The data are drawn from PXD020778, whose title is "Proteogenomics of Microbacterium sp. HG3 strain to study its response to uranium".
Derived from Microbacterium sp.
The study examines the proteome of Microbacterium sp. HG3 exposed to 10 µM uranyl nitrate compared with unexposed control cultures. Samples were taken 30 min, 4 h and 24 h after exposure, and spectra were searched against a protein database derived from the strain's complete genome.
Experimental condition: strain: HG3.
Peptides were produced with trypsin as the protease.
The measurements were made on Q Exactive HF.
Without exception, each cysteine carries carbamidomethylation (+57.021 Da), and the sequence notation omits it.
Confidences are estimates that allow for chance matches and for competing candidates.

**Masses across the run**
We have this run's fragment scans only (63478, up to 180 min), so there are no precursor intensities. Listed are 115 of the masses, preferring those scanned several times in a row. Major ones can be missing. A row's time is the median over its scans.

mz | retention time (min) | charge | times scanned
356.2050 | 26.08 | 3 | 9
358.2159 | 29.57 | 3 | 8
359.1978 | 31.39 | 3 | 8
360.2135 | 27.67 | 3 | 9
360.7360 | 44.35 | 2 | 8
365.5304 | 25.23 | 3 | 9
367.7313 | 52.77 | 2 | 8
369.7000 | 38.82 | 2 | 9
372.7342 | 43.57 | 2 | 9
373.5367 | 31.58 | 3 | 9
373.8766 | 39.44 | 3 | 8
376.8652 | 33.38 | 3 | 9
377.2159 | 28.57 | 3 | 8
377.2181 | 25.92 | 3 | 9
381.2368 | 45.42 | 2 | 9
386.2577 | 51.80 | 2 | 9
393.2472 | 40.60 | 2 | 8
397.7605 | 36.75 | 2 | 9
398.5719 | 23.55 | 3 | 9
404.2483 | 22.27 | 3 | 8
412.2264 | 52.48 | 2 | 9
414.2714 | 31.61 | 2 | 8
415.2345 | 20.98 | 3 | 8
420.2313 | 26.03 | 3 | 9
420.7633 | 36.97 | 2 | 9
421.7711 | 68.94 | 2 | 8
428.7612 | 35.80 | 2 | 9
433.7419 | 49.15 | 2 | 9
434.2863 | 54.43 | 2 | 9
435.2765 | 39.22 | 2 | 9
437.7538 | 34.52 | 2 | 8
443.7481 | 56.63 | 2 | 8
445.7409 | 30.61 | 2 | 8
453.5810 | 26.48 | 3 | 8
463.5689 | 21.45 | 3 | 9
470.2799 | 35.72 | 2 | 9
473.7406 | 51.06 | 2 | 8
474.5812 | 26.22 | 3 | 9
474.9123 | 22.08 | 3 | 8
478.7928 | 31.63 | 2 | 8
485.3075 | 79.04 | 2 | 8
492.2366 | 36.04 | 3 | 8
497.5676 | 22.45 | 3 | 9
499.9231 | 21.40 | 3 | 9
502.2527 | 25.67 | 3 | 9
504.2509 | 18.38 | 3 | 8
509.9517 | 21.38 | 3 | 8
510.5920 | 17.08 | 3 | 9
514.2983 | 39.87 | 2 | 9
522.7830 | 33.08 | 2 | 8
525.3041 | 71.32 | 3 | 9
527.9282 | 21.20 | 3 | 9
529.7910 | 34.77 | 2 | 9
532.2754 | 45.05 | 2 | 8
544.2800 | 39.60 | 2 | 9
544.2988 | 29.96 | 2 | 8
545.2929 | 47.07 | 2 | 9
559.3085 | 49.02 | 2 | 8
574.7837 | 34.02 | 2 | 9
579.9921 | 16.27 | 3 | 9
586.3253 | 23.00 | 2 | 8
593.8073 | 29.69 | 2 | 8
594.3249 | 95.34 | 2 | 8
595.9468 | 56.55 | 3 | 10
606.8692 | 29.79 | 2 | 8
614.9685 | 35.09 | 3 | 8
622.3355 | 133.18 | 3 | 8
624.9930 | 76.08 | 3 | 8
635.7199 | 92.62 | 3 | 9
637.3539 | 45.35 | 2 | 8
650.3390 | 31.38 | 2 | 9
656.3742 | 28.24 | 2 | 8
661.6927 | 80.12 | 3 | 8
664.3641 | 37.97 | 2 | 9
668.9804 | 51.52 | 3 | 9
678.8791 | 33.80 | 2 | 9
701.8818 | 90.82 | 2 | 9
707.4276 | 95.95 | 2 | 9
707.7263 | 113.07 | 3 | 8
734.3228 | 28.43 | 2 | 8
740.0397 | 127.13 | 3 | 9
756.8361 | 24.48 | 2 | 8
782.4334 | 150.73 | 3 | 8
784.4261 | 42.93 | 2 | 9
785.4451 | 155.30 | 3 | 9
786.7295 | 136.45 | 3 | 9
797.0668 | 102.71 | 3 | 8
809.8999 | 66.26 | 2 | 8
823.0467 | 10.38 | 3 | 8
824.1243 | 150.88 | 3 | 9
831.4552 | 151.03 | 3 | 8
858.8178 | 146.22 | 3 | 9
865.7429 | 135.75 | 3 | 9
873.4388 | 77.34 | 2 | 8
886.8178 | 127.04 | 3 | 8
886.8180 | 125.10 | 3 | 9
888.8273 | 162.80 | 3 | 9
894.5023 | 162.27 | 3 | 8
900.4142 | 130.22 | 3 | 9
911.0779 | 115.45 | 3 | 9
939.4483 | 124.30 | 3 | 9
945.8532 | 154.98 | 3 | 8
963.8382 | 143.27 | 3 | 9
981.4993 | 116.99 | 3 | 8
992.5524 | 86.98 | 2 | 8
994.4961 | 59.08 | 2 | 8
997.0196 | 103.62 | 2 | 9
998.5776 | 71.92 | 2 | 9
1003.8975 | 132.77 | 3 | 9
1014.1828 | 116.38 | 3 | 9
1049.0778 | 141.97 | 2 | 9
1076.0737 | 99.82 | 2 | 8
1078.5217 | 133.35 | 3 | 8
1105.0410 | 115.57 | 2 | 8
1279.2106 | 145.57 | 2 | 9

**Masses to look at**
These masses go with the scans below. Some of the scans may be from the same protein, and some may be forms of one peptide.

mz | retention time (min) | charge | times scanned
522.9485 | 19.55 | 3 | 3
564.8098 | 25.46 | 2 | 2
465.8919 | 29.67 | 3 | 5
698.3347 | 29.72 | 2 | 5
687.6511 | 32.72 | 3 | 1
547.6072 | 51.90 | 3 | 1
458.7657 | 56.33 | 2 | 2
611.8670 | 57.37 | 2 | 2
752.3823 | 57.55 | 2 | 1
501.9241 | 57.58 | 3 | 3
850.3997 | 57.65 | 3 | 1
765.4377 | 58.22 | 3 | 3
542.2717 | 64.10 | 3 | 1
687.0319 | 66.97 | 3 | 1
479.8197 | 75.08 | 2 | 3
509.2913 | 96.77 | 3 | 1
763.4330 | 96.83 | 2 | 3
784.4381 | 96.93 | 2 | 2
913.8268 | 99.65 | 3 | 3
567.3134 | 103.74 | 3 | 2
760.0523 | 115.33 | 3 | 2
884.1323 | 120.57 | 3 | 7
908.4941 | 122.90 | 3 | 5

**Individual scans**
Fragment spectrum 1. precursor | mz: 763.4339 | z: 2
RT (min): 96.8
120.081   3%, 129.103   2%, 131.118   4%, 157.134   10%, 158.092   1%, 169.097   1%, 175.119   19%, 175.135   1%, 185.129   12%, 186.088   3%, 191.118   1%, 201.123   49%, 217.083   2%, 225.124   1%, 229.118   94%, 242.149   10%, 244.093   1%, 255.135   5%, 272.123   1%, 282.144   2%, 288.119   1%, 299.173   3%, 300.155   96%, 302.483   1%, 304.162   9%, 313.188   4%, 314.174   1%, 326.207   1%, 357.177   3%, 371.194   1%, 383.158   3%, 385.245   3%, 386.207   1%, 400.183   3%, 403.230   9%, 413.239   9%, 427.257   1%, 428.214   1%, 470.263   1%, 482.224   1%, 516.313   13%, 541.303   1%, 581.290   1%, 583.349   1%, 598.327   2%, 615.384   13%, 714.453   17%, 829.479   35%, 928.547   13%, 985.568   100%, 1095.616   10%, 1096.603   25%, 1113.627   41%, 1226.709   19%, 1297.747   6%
Peptide call: DLALQGVDVVLVER (99%)
Fragment assignments:
m/z 175.12: y1
m/z 304.16: y2
m/z 403.23: y3
m/z 516.31: y4
m/z 615.38: y5
m/z 714.45: y6
m/z 829.48: y7
m/z 928.55: y8
m/z 985.57: y9
m/z 1113.63: y10
m/z 1226.71: y11
m/z 1297.75: y12
m/z 229.12: b2
m/z 300.16: b3
m/z 413.24: b4
m/z 541.30: b5
m/z 158.09: y1-NH3
m/z 386.21: y3-NH3
m/z 1095.62: y10-H2O
m/z 1096.60: y10-NH3
m/z 282.14: b3-H2O
m/z 581.29: b6-NH3
m/z 201.12: a2
m/z 385.25: a4
m/z 157.13: int LA-CO
m/z 185.13: int LA
m/z 186.09: int QG
m/z 242.15: int LQ
m/z 272.12: int GVD
m/z 299.17: int LQG
m/z 313.19: int ALQ
m/z 371.19: int GVDV
m/z 400.18: int QGVD
m/z 427.26: int DVVL

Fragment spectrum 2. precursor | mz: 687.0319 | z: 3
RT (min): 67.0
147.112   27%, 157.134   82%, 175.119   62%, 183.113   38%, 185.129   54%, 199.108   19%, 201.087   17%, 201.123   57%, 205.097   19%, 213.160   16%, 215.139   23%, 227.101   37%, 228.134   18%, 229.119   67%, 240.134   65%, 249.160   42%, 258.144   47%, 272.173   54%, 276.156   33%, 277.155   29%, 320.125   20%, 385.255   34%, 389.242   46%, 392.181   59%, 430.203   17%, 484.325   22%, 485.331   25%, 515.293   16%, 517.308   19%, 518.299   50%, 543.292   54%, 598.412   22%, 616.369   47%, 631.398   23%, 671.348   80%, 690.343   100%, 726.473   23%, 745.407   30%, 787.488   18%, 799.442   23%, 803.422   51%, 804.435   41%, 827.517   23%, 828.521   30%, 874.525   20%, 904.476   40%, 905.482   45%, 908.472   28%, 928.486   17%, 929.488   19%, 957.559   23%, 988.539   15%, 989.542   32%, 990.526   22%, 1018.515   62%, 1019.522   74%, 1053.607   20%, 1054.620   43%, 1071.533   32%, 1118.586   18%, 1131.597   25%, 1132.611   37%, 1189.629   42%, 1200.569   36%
Peptide call: SRDAIQKEINTLGDELTR (99%)
Fragment assignments:
m/z 175.12: y1
m/z 518.30: y4
m/z 690.34: y6
m/z 803.42: y7
m/z 904.48: y8
m/z 1018.52: y9
m/z 1131.60: y10
m/z 908.47: y16 2+
m/z 430.20: b4
m/z 543.29: b5
m/z 671.35: b6
m/z 799.44: b7
m/z 928.49: b8
m/z 515.29: a5
m/z 905.48: y8 13C
m/z 929.49: b8 13C
m/z 1019.52: y9 13C
Another precursor seems to contribute: LDYLVEKEYYEGAVIEK [z=3] - y1 147.11, b2 229.12, y2 276.16, y3 389.24, b3 392.18, y6 616.37, y7 745.41, y9 1071.53

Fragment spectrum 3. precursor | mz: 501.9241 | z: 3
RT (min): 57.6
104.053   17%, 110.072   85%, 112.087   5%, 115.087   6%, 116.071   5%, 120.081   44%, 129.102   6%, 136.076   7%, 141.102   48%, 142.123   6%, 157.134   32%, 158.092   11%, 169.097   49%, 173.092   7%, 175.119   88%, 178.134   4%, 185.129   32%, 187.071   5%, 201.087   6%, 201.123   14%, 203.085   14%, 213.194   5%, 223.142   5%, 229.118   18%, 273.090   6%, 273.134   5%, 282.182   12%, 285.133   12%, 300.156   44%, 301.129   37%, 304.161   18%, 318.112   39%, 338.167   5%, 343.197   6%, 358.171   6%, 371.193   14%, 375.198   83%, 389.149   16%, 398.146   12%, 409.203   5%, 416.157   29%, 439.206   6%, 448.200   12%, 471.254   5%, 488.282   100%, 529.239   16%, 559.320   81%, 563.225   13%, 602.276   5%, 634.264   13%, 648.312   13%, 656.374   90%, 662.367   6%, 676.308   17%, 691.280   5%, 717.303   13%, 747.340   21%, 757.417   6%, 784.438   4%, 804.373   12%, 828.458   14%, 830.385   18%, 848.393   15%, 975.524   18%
Peptide call: IDYHFATPALAER (99%)
Fragment assignments:
m/z 175.12: y1
m/z 304.16: y2
m/z 375.20: y3
m/z 488.28: y4
m/z 559.32: y5
m/z 656.37: y6
m/z 757.42: y7
m/z 828.46: y8
m/z 975.52: y9
m/z 229.12: b2
m/z 529.24: b4
m/z 676.31: b5
m/z 747.34: b6
m/z 848.39: b7
m/z 158.09: y1-NH3
m/z 358.17: y3-NH3
m/z 471.25: y4-NH3
m/z 830.39: b7-H2O
m/z 201.12: a2
m/z 648.31: a5
m/z 141.10: int PA-CO
m/z 157.13: int AL-CO
m/z 169.10: int PA
m/z 173.09: int AT
m/z 185.13: int AL
m/z 201.09: int AE
m/z 273.13: int YH-CO
m/z 282.18: int PAL
m/z 285.13: int HF
m/z 301.13: int YH
m/z 416.16: int DYH
m/z 448.20: int YHF
m/z 563.23: int DYHF
m/z 110.07: imm H
m/z 112.09: imm R-NH3
m/z 120.08: imm F
m/z 136.08: imm Y

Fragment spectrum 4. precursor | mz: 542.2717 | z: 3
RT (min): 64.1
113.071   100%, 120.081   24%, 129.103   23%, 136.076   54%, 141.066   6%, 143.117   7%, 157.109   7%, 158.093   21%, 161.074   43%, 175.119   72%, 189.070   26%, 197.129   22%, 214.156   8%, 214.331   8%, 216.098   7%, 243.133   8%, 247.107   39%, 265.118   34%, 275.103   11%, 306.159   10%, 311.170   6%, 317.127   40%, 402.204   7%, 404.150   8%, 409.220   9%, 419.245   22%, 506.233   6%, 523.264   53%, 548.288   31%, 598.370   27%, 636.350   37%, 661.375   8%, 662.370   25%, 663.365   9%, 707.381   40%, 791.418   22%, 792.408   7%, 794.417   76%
Peptide call: GMQISTNVSALNAYR (90%)
Fragment assignments:
m/z 175.12: y1
m/z 409.22: y3
m/z 523.26: y4
m/z 636.35: y5
m/z 707.38: y6
m/z 794.42: y7
m/z 189.07: b2
m/z 317.13: b3
m/z 157.11: y1-H2O
m/z 158.09: y1-NH3
m/z 506.23: y4-NH3
m/z 161.07: a2
m/z 216.10: int TN
m/z 136.08: imm Y

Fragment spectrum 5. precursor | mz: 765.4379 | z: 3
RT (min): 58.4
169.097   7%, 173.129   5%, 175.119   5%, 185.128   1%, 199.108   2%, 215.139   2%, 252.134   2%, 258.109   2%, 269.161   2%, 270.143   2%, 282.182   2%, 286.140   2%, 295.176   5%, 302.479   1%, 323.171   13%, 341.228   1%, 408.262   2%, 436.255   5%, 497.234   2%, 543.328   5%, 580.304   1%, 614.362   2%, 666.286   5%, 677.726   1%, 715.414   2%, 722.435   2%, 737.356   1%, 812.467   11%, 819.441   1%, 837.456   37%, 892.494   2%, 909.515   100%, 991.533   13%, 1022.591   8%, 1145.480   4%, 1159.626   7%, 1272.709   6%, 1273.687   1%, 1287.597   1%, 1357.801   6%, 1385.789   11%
Peptide call: LARPAAAADPGPALLPPTAPAVTR (99%)
Fragment assignments:
m/z 175.12: y1
m/z 543.33: y5
m/z 614.36: y6
m/z 715.41: y7
m/z 812.47: y8
m/z 909.52: y9
m/z 1022.59: y10
m/z 185.13: b2
m/z 341.23: b3
m/z 722.44: b8
m/z 837.46: b9
m/z 991.53: b11
m/z 1159.63: b13
m/z 1272.71: b14
m/z 1385.79: b15
m/z 892.49: y9-NH3
m/z 819.44: b9-H2O
m/z 1357.80: a15
m/z 169.10: int PA
m/z 199.11: int PT
m/z 252.13: int PGP
m/z 258.11: int AAD
m/z 270.14: int PTA
m/z 282.18: int PAL
m/z 323.17: int PGPA
m/z 436.26: int PGPAL
m/z 497.23: int PAAAAD

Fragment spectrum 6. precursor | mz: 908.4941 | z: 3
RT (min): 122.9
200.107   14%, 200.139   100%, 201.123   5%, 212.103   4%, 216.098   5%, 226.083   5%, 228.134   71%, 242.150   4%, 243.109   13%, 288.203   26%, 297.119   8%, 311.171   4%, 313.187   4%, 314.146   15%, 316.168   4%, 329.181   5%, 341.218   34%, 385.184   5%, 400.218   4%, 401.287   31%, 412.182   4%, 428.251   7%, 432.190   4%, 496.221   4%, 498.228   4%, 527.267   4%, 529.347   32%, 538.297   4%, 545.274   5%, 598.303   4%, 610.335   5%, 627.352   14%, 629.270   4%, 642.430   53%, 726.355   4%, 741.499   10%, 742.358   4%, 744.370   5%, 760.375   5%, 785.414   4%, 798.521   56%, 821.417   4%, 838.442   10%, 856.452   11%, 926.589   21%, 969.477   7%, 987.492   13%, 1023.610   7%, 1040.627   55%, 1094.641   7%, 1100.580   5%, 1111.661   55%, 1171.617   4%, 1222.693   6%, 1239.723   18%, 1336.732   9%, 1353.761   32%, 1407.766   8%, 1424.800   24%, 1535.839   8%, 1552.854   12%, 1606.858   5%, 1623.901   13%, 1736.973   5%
Peptide call: NILSQAGTAMLAQANQANQGVLQLLR (99%)
Fragment assignments:
m/z 288.20: y2
m/z 401.29: y3
m/z 529.35: y4
m/z 642.43: y5
m/z 741.50: y6
m/z 798.52: y7
m/z 926.59: y8
m/z 1040.63: y9
m/z 1111.66: y10
m/z 1239.72: y11
m/z 1353.76: y12
m/z 1424.80: y13
m/z 1552.85: y14
m/z 1623.90: y15
m/z 1736.97: y16
m/z 228.13: b2
m/z 341.22: b3
m/z 428.25: b4
m/z 627.35: b6
m/z 785.41: b8
m/z 856.45: b9
m/z 987.49: b10
m/z 1100.58: b11
m/z 1171.62: b12
m/z 1094.64: y10-NH3
m/z 1222.69: y11-NH3
m/z 1336.73: y12-NH3
m/z 1407.77: y13-NH3
m/z 1535.84: y14-NH3
m/z 1606.86: y15-NH3
m/z 538.30: b5-H2O
m/z 838.44: b9-H2O
m/z 969.48: b10-H2O
m/z 200.14: a2
m/z 201.12: int LS
m/z 216.10: int SQ
m/z 242.15: int LQ
m/z 243.11: int NQ
m/z 311.17: int LSQ-H2O
m/z 313.19: int LAQ
m/z 314.15: int QAN
m/z 316.17: int AML
m/z 329.18: int LSQ
m/z 385.18: int AQAN
m/z 400.22: int LSQA

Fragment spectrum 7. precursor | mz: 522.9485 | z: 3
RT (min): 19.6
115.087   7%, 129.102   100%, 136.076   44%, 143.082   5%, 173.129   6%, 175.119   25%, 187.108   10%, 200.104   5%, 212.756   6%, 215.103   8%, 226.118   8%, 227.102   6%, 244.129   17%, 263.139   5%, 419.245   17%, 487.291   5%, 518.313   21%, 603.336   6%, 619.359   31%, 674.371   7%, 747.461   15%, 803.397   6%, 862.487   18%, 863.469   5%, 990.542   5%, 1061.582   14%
Peptide call: KDVYAQDKTVIMR (99%)
Fragment assignments:
m/z 175.12: y1
m/z 419.25: y3
m/z 518.31: y4
m/z 619.36: y5
m/z 747.46: y6
m/z 862.49: y7
m/z 990.54: y8
m/z 1061.58: y9
m/z 244.13: b2
m/z 226.12: b2-H2O
m/z 227.10: b2-NH3
m/z 187.11: int DV-CO
m/z 200.10: int AQ
m/z 215.10: int DV
m/z 263.14: int VY
m/z 136.08: imm Y

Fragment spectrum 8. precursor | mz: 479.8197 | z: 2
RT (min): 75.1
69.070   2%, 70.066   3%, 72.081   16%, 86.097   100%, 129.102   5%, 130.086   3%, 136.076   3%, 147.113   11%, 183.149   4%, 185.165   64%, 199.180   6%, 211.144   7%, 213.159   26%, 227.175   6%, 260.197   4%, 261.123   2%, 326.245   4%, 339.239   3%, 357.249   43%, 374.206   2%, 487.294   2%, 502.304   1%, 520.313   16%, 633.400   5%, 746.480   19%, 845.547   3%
Peptide call: IVLIYPLK (99%)
Fragment assignments:
m/z 147.11: y1
m/z 260.20: y2
m/z 357.25: y3
m/z 520.31: y4
m/z 633.40: y5
m/z 746.48: y6
m/z 845.55: y7
m/z 213.16: b2
m/z 326.25: b3
m/z 129.10: y1-H2O
m/z 130.09: y1-NH3
m/z 339.24: y3-H2O
m/z 502.30: y4-H2O
m/z 185.17: a2
m/z 183.15: int PL-CO
m/z 199.18: int LI-CO
m/z 211.14: int PL
m/z 227.18: int LI
m/z 261.12: int YP
m/z 374.21: int IYP
m/z 487.29: int LIYP
m/z 70.07: imm P
m/z 72.08: imm V
m/z 86.10: imm L/I
m/z 136.08: imm Y

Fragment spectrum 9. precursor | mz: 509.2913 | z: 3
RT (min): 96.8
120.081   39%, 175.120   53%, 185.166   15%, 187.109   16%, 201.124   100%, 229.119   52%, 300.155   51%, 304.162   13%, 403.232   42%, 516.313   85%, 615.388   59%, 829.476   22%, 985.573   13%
Same neutral mass as scan 1, at another charge and at about the same time. Shared peaks include scan 1's b3, y1, y2, y3, y4, y5, y7 and y9.
Peptide call: DLALQGVDVVLVER (99%)
Fragment assignments:
m/z 175.12: y1
m/z 304.16: y2
m/z 403.23: y3
m/z 516.31: y4
m/z 615.39: y5
m/z 829.48: y7
m/z 985.57: y9
m/z 229.12: b2
m/z 300.16: b3
m/z 201.12: a2

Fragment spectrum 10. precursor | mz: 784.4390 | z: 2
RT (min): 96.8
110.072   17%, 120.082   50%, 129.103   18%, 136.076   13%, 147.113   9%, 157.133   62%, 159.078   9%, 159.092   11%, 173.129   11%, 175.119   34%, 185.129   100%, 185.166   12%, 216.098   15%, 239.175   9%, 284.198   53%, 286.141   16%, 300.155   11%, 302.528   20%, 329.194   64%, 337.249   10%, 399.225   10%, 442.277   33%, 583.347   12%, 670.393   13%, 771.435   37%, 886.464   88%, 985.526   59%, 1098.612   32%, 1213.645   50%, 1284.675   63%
Peptide call: ALVADLVDTVELPGR (99%)
Fragment assignments:
m/z 175.12: y1
m/z 329.19: y3
m/z 442.28: y4
m/z 670.39: y6
m/z 771.44: y7
m/z 886.46: y8
m/z 985.53: y9
m/z 1098.61: y10
m/z 1213.65: y11
m/z 1284.68: y12
m/z 185.13: b2
m/z 284.20: b3
m/z 583.35: b6
m/z 157.13: a2
m/z 286.14: int VAD
m/z 300.16: int ADL
m/z 399.23: int LVAD

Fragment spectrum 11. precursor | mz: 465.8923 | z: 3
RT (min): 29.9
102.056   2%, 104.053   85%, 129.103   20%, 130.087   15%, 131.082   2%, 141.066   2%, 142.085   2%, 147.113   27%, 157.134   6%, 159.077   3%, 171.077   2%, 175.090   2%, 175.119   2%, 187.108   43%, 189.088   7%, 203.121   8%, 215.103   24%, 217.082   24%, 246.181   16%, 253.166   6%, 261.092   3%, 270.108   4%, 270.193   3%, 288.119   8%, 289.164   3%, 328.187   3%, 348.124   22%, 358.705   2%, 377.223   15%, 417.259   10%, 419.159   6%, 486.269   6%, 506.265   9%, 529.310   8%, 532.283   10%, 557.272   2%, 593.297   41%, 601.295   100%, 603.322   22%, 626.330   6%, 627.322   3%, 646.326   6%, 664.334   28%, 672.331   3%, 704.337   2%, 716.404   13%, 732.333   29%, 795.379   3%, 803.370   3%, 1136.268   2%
Peptide call: IRDTDMASEMVK (99%)
Fragment assignments:
m/z 147.11: y1
m/z 246.18: y2
m/z 377.22: y3
m/z 506.27: y4
m/z 593.30: y5
m/z 664.33: y6
m/z 795.38: y7
m/z 270.19: b2
m/z 486.27: b4
m/z 601.30: b5
m/z 732.33: b6
m/z 803.37: b7
m/z 129.10: y1-H2O
m/z 130.09: y1-NH3
m/z 646.33: y6-H2O
m/z 253.17: b2-NH3
m/z 704.34: a6
m/z 131.08: int AS-CO
m/z 141.07: int AS-H2O
m/z 159.08: int AS
m/z 189.09: int DT-CO
m/z 217.08: int DT
m/z 261.09: int EM
m/z 270.11: int ASE-H2O
m/z 288.12: int ASE
m/z 348.12: int TDM
m/z 419.16: int TDMA
m/z 102.06: imm E
m/z 104.05: imm M

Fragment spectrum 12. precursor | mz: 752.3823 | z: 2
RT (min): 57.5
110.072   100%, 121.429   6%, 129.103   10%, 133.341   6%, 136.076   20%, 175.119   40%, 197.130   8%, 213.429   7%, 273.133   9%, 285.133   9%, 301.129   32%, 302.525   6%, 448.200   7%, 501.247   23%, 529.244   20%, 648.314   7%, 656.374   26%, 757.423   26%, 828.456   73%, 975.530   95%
The same neutral mass as scan 3, in a different charge state and at about the same time. Recurring here: scan 3's b4, y1, y6, y7, y8 and y9.
Peptide call: IDYHFATPALAER (90%)
Fragment assignments:
m/z 175.12: y1
m/z 656.37: y6
m/z 757.42: y7
m/z 828.46: y8
m/z 975.53: y9
m/z 529.24: b4
m/z 501.25: a4
m/z 273.13: int YH-CO
m/z 285.13: int HF
m/z 301.13: int YH
m/z 448.20: int YHF
m/z 110.07: imm H
m/z 136.08: imm Y

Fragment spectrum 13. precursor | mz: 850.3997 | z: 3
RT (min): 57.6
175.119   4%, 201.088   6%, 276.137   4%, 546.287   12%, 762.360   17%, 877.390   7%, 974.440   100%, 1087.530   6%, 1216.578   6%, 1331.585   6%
Peptide call: EAFQLHQLNHDEIPDTDEELR (90%)
Fragment assignments:
m/z 175.12: y1
m/z 546.29: y4
m/z 762.36: y6
m/z 877.39: y7
m/z 974.44: y8
m/z 1087.53: y9
m/z 1216.58: y10
m/z 1331.59: y11
m/z 201.09: b2
m/z 276.14: int FQ

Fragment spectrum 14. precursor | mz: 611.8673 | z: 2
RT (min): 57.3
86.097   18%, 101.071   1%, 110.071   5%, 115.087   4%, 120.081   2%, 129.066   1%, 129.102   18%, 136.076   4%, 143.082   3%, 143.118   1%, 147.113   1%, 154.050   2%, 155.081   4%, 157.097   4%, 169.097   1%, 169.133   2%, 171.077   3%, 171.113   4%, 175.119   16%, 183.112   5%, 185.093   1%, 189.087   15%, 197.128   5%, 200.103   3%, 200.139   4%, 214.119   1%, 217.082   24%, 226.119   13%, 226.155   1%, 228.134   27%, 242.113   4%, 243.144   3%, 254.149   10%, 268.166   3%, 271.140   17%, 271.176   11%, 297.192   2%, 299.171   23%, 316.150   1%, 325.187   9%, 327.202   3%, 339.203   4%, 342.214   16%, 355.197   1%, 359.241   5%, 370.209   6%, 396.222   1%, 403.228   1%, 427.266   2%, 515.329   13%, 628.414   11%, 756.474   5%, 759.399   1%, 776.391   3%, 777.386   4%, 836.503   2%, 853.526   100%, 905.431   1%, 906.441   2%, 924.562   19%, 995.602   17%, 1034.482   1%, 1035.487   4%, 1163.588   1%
Peptide call: AGVAAPQIGVALR (99%)
Fragment assignments:
m/z 175.12: y1
m/z 359.24: y3
m/z 515.33: y5
m/z 628.41: y6
m/z 756.47: y7
m/z 853.53: y8
m/z 427.27: y8 2+
m/z 924.56: y9
m/z 995.60: y10
m/z 129.07: b2
m/z 228.13: b3
m/z 299.17: b4
m/z 370.21: b5
m/z 271.18: y2-NH3
m/z 342.21: y3-NH3
m/z 836.50: y8-NH3
m/z 101.07: a2
m/z 200.14: a3
m/z 115.09: int AA-CO
m/z 129.10: int GV-CO
m/z 143.08: int AA
m/z 143.12: int VA-CO
m/z 157.10: int GV
m/z 169.10: int AP
m/z 171.11: int VA
m/z 226.12: int PQ
m/z 339.20: int PQI
m/z 396.22: int PQIG
m/z 86.10: imm L/I
Another precursor seems to contribute: SEVPSGLKEEPFELDR [z=3] - b2 217.08, b3 316.15, y3 403.23, y6 776.39, y7 905.43, y8 1034.48

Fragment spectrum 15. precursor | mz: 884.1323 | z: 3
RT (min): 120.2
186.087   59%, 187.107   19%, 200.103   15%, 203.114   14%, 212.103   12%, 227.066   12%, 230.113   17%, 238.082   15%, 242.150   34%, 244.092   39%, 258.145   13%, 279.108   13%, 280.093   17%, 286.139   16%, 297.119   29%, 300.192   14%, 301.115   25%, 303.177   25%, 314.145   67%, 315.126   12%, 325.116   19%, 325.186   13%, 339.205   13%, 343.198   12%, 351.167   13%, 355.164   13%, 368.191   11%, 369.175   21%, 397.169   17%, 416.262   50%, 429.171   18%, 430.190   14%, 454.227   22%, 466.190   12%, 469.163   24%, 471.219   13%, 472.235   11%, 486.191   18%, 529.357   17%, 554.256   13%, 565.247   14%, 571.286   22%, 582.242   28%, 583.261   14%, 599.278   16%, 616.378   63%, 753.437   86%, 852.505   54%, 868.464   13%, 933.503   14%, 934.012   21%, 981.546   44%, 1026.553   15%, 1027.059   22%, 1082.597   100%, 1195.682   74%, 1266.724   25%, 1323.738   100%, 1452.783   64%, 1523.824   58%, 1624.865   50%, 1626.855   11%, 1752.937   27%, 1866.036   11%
Peptide call: NAQDGISVIQTAEGALTEVHSILQR (99%)
Fragment assignments:
m/z 303.18: y2
m/z 416.26: y3
m/z 616.38: y5
m/z 753.44: y6
m/z 852.51: y7
m/z 981.55: y8
m/z 1082.60: y9
m/z 1195.68: y10
m/z 1266.72: y11
m/z 1323.74: y12
m/z 1452.78: y13
m/z 1523.82: y14
m/z 1624.87: y15
m/z 1752.94: y16
m/z 933.50: y17 2+
m/z 1026.55: y19 2+
m/z 186.09: b2
m/z 314.15: b3
m/z 429.17: b4
m/z 486.19: b5
m/z 599.28: b6
m/z 297.12: b3-NH3
m/z 469.16: b5-NH3
m/z 571.29: a6
m/z 187.11: int SV
m/z 200.10: int AQ
m/z 212.10: int QT-H2O
m/z 230.11: int QT
m/z 242.15: int IQ
m/z 244.09: int QD
m/z 258.15: int GIS
m/z 286.14: int DGI
m/z 300.19: int ISV
m/z 301.12: int QDG
m/z 325.19: int IQT-H2O
m/z 343.20: int IQT
m/z 430.19: int QTAE
m/z 934.01: y17 2+ 13C
m/z 1027.06: y19 2+ 13C

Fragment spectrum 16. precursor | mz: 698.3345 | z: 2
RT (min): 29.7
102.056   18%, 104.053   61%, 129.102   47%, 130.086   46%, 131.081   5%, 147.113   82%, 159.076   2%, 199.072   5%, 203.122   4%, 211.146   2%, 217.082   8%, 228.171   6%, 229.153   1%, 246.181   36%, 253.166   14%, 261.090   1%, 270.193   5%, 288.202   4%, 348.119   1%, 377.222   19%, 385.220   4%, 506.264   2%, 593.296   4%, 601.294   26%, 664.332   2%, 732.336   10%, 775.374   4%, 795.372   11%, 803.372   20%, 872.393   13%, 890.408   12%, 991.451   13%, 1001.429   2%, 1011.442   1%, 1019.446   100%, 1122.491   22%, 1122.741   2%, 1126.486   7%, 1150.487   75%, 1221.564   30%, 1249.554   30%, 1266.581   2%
Same neutral mass as scan 11, in a different charge state and at about the same time. Shared peaks include that scan's b7, y1, y2, y3, y4, y5, y6 and y7.
Peptide call: IRDTDMASEMVK (99%)
Fragment assignments:
m/z 147.11: y1
m/z 246.18: y2
m/z 377.22: y3
m/z 506.26: y4
m/z 593.30: y5
m/z 664.33: y6
m/z 795.37: y7
m/z 1011.44: y9
m/z 1126.49: y10
m/z 270.19: b2
m/z 385.22: b3
m/z 601.29: b5
m/z 732.34: b6
m/z 803.37: b7
m/z 890.41: b8
m/z 1019.45: b9
m/z 1150.49: b10
m/z 1249.55: b11
m/z 129.10: y1-H2O
m/z 130.09: y1-NH3
m/z 228.17: y2-H2O
m/z 229.15: y2-NH3
m/z 253.17: b2-NH3
m/z 872.39: b8-H2O
m/z 1001.43: b9-H2O
m/z 775.37: a7
m/z 991.45: a9
m/z 1122.49: a10
m/z 1221.56: a11
m/z 131.08: int AS-CO
m/z 159.08: int AS
m/z 199.07: int DT-H2O
m/z 217.08: int DT
m/z 261.09: int EM
m/z 102.06: imm E
m/z 104.05: imm M

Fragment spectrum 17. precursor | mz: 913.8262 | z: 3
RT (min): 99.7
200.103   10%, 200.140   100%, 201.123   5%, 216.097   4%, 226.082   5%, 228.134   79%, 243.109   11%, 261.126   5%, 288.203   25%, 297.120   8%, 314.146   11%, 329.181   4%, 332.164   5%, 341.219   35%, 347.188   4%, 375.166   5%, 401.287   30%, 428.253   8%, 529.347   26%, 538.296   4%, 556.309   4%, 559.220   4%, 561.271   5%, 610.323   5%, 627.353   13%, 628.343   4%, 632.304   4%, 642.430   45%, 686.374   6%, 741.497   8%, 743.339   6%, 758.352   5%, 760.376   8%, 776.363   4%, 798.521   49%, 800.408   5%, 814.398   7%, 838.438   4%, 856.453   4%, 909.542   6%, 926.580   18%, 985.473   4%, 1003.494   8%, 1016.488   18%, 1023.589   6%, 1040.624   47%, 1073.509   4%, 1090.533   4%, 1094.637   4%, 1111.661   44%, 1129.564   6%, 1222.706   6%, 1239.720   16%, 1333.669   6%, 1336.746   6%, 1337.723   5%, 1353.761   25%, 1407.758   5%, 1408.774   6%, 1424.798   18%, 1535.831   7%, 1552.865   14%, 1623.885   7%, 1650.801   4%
Against scan 6, the neutral mass is about 16.00 Da heavier. The peaks in common include that scan's y8, y9, y10, y11, y12, y13, y14 and y15. Moved by the same mass: that scan's b10 to 1003.49.
Peptide call: NILSQAGTAM[+15.9949]LAQANQANQGVLQLLR (99%)
Fragment assignments:
m/z 288.20: y2
m/z 401.29: y3
m/z 529.35: y4
m/z 642.43: y5
m/z 741.50: y6
m/z 798.52: y7
m/z 926.58: y8
m/z 1040.62: y9
m/z 1111.66: y10
m/z 1239.72: y11
m/z 1353.76: y12
m/z 1424.80: y13
m/z 1552.87: y14
m/z 1623.89: y15
m/z 228.13: b2
m/z 341.22: b3
m/z 428.25: b4
m/z 556.31: b5
m/z 627.35: b6
m/z 856.45: b9
m/z 1003.49: b10
m/z 1023.59: y9-NH3
m/z 1094.64: y10-NH3
m/z 1336.75: y12-NH3
m/z 1535.83: y14-NH3
m/z 538.30: b5-H2O
m/z 610.32: b6-NH3
m/z 838.44: b9-H2O
m/z 985.47: b10-H2O
m/z 200.14: a2
m/z 200.10: int QA
m/z 201.12: int LS
m/z 216.10: int SQ
m/z 243.11: int NQ
m/z 261.13: int M[+15.9949]L
m/z 314.15: int QAN
m/z 329.18: int LSQ
m/z 332.16: int AM[+15.9949]L

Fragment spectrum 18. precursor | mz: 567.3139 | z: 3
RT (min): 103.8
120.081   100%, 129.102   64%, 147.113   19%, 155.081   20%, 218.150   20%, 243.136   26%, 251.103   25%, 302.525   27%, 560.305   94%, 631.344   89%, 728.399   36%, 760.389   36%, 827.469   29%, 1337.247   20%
Peptide call: [-17.0265]-QVFKELVLEAGADVAK (90%)
Fragment assignments:
m/z 147.11: y1
m/z 218.15: y2
m/z 560.31: y6
m/z 631.34: y7
m/z 760.39: y8
m/z 728.40: b6
m/z 827.47: b7
m/z 129.10: y1-H2O
m/z 243.14: int EL
m/z 120.08: imm F

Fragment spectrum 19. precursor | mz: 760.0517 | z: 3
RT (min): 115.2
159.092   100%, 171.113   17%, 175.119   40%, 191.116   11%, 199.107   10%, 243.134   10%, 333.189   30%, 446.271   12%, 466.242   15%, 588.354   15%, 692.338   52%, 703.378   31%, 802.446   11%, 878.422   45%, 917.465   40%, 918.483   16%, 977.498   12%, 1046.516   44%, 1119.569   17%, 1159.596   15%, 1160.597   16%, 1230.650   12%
Peptide call: HGIASPEWVAALEDVDAALSAR (99%)
Fragment assignments:
m/z 175.12: y1
m/z 333.19: y3
m/z 446.27: y4
m/z 588.35: y6
m/z 703.38: y7
m/z 802.45: y8
m/z 917.47: y9
m/z 1046.52: y10
m/z 1159.60: y11
m/z 1230.65: y12
m/z 466.24: b5
m/z 692.34: b7
m/z 878.42: b8
m/z 977.50: b9
m/z 1119.57: b11
m/z 171.11: int GI
m/z 243.13: int LE
m/z 159.09: imm W
m/z 1160.60: y11 13C

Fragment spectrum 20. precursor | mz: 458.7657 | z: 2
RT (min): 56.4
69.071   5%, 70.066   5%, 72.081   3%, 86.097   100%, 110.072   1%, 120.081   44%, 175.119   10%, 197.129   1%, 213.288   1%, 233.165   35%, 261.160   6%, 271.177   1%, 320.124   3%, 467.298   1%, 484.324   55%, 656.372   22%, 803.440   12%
Peptide call: IFGDPVLR (90%); LFGDPVLR (10%)
The sequence fits with Ile and with Leu.
Fragment assignments for the first candidate:
m/z 175.12: y1
m/z 484.32: y4
m/z 656.37: y6
m/z 803.44: y7
m/z 261.16: b2
m/z 271.18: y2-NH3
m/z 467.30: y4-NH3
m/z 233.17: a2
m/z 197.13: int PV
m/z 320.12: int FGD
m/z 70.07: imm P
m/z 72.08: imm V
m/z 86.10: imm L/I
m/z 120.08: imm F

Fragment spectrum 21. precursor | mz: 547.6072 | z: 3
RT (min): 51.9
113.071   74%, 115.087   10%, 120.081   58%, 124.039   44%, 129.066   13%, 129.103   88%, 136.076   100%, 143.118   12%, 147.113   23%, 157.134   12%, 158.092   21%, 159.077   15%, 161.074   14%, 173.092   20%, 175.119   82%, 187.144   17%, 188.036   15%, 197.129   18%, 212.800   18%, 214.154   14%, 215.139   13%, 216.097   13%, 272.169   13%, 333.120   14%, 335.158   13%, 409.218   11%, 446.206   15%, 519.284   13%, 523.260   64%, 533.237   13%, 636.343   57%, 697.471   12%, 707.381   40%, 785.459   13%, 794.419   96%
Compared with scan 4, the neutral mass is about 16.01 Da heavier. Shared peaks include scan 4's y1, y3, y4, y5, y6 and y7.
Peptide call: GM[+15.9949]QISTNVSALNAYR (99%)
Fragment assignments:
m/z 175.12: y1
m/z 409.22: y3
m/z 523.26: y4
m/z 636.34: y5
m/z 707.38: y6
m/z 794.42: y7
m/z 333.12: b3
m/z 446.21: b4
m/z 533.24: b5
m/z 158.09: y1-NH3
m/z 159.08: int SA
m/z 216.10: int TN
m/z 136.08: imm Y

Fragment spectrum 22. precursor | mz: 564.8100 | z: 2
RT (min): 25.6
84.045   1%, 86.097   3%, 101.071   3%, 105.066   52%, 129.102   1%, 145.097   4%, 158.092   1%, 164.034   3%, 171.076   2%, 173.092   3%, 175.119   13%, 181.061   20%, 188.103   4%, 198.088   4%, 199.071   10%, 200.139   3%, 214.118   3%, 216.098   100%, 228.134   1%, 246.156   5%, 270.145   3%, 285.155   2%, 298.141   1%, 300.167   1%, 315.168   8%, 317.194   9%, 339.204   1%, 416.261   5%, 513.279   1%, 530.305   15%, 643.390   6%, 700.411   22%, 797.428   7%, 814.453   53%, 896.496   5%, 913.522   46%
Peptide call: SQVNGLNVAAR (99%)
Fragment assignments:
m/z 175.12: y1
m/z 246.16: y2
m/z 317.19: y3
m/z 416.26: y4
m/z 530.31: y5
m/z 643.39: y6
m/z 700.41: y7
m/z 814.45: y8
m/z 913.52: y9
m/z 216.10: b2
m/z 315.17: b3
m/z 158.09: y1-NH3
m/z 300.17: y3-NH3
m/z 513.28: y5-NH3
m/z 797.43: y8-NH3
m/z 896.50: y9-NH3
m/z 198.09: b2-H2O
m/z 199.07: b2-NH3
m/z 298.14: b3-NH3
m/z 188.10: a2
m/z 200.14: int QV-CO
m/z 214.12: int VN
m/z 228.13: int QV
m/z 285.16: int NGL
m/z 84.05: imm Q-NH3
m/z 86.10: imm L/I
m/z 101.07: imm Q

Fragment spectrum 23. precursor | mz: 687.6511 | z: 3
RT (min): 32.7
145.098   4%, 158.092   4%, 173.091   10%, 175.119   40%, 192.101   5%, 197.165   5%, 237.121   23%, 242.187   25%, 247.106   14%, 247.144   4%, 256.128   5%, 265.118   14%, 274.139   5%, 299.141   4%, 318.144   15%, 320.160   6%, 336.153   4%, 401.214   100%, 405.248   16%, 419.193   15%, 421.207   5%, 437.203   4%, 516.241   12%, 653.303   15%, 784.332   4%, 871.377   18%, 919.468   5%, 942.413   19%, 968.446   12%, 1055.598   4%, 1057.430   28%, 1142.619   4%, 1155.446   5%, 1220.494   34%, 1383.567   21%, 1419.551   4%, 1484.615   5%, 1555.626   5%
Peptide call: IKYTATYYDASMHDPER (99%)
Fragment assignments:
m/z 175.12: y1
m/z 401.21: y3
m/z 516.24: y4
m/z 653.30: y5
m/z 784.33: y6
m/z 871.38: y7
m/z 942.41: y8
m/z 1057.43: y9
m/z 1220.49: y10
m/z 1383.57: y11
m/z 1484.62: y12
m/z 1555.63: y13
m/z 242.19: b2
m/z 405.25: b3
m/z 158.09: y1-NH3
m/z 318.14: y5-H2O 2+
m/z 145.10: int TA-CO
m/z 173.09: int TA
m/z 237.12: int YT-CO
m/z 247.11: int YT-H2O
m/z 256.13: int TAT-H2O
m/z 265.12: int YT
m/z 274.14: int TAT
m/z 336.15: int YTA
m/z 437.20: int YTAT

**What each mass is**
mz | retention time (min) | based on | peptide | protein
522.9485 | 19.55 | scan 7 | KDVYAQDKTVIMR | -
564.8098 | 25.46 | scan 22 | SQVNGLNVAAR | Flagellin (A0AAD3X1E7)
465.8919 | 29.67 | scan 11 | IRDTDMASEMVK | Flagellin (A0AAD3X1E7)
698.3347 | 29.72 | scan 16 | IRDTDMASEMVK | Flagellin (A0AAD3X1E7)
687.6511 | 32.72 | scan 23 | IKYTATYYDASMHDPER | Glycerol-3-phosphate dehydrogenase (A0A4Y4B6K1)
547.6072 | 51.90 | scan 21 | GM[+15.9949]QISTNVSALNAYR | Flagellin (A0AAD3X1E7)
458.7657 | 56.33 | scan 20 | IFGDPVLR | Peptide deformylase (A0A4Y4B7N2)
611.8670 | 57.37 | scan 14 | AGVAAPQIGVALR | Peptide deformylase (A0A4Y4B7N2)
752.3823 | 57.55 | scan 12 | IDYHFATPALAER | -
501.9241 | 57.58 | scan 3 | IDYHFATPALAER | -
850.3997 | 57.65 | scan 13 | EAFQLHQLNHDEIPDTDEELR | -
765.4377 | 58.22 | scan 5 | LARPAAAADPGPALLPPTAPAVTR | -
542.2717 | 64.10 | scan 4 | GMQISTNVSALNAYR | Flagellin (A0AAD3X1E7)
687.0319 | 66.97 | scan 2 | SRDAIQKEINTLGDELTR | Flagellin (A0AAD3X1E7)
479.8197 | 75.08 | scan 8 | IVLIYPLK | Glycerol-3-phosphate dehydrogenase (A0A4Y4B6K1)
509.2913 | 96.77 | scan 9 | DLALQGVDVVLVER | Glycerol-3-phosphate dehydrogenase (A0A4Y4B6K1)
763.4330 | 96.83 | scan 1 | DLALQGVDVVLVER | Glycerol-3-phosphate dehydrogenase (A0A4Y4B6K1)
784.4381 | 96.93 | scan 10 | ALVADLVDTVELPGR | Peptide deformylase (A0A4Y4B7N2)
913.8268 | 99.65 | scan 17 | NILSQAGTAM[+15.9949]LAQANQANQGVLQLLR | Flagellin (A0AAD3X1E7)
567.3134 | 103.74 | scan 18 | [-17.0265]-QVFKELVLEAGADVAK | -
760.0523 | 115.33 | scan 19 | HGIASPEWVAALEDVDAALSAR | -
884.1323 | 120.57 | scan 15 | NAQDGISVIQTAEGALTEVHSILQR | Flagellin (A0AAD3X1E7)
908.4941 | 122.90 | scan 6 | NILSQAGTAMLAQANQANQGVLQLLR | Flagellin (A0AAD3X1E7)

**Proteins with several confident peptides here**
- Scans 1, 8, 9 and 23: 3 peptides of Glycerol-3-phosphate dehydrogenase (MLI01_07490, A0A4Y4B6K1, Microbacterium maritypicum). These scans cover residues 40-53, 179-195 and 300-307 of its 569 residues.
- Scans 2, 4, 6, 11, 15, 16, 17, 21 and 22: 6 peptides of Flagellin (F6W70_14100, A0AAD3X1E7, Microbacterium maritypicum). These scans cover residues 2-16, 56-91, 108-125, 235-246 and 251-276 of its 276 residues.
- Scans 10, 14 and 20: 3 peptides of Peptide deformylase (def_1, A0A4Y4B7N2, Microbacterium maritypicum). These scans cover residues 8-15 and 30-57 of its 163 residues.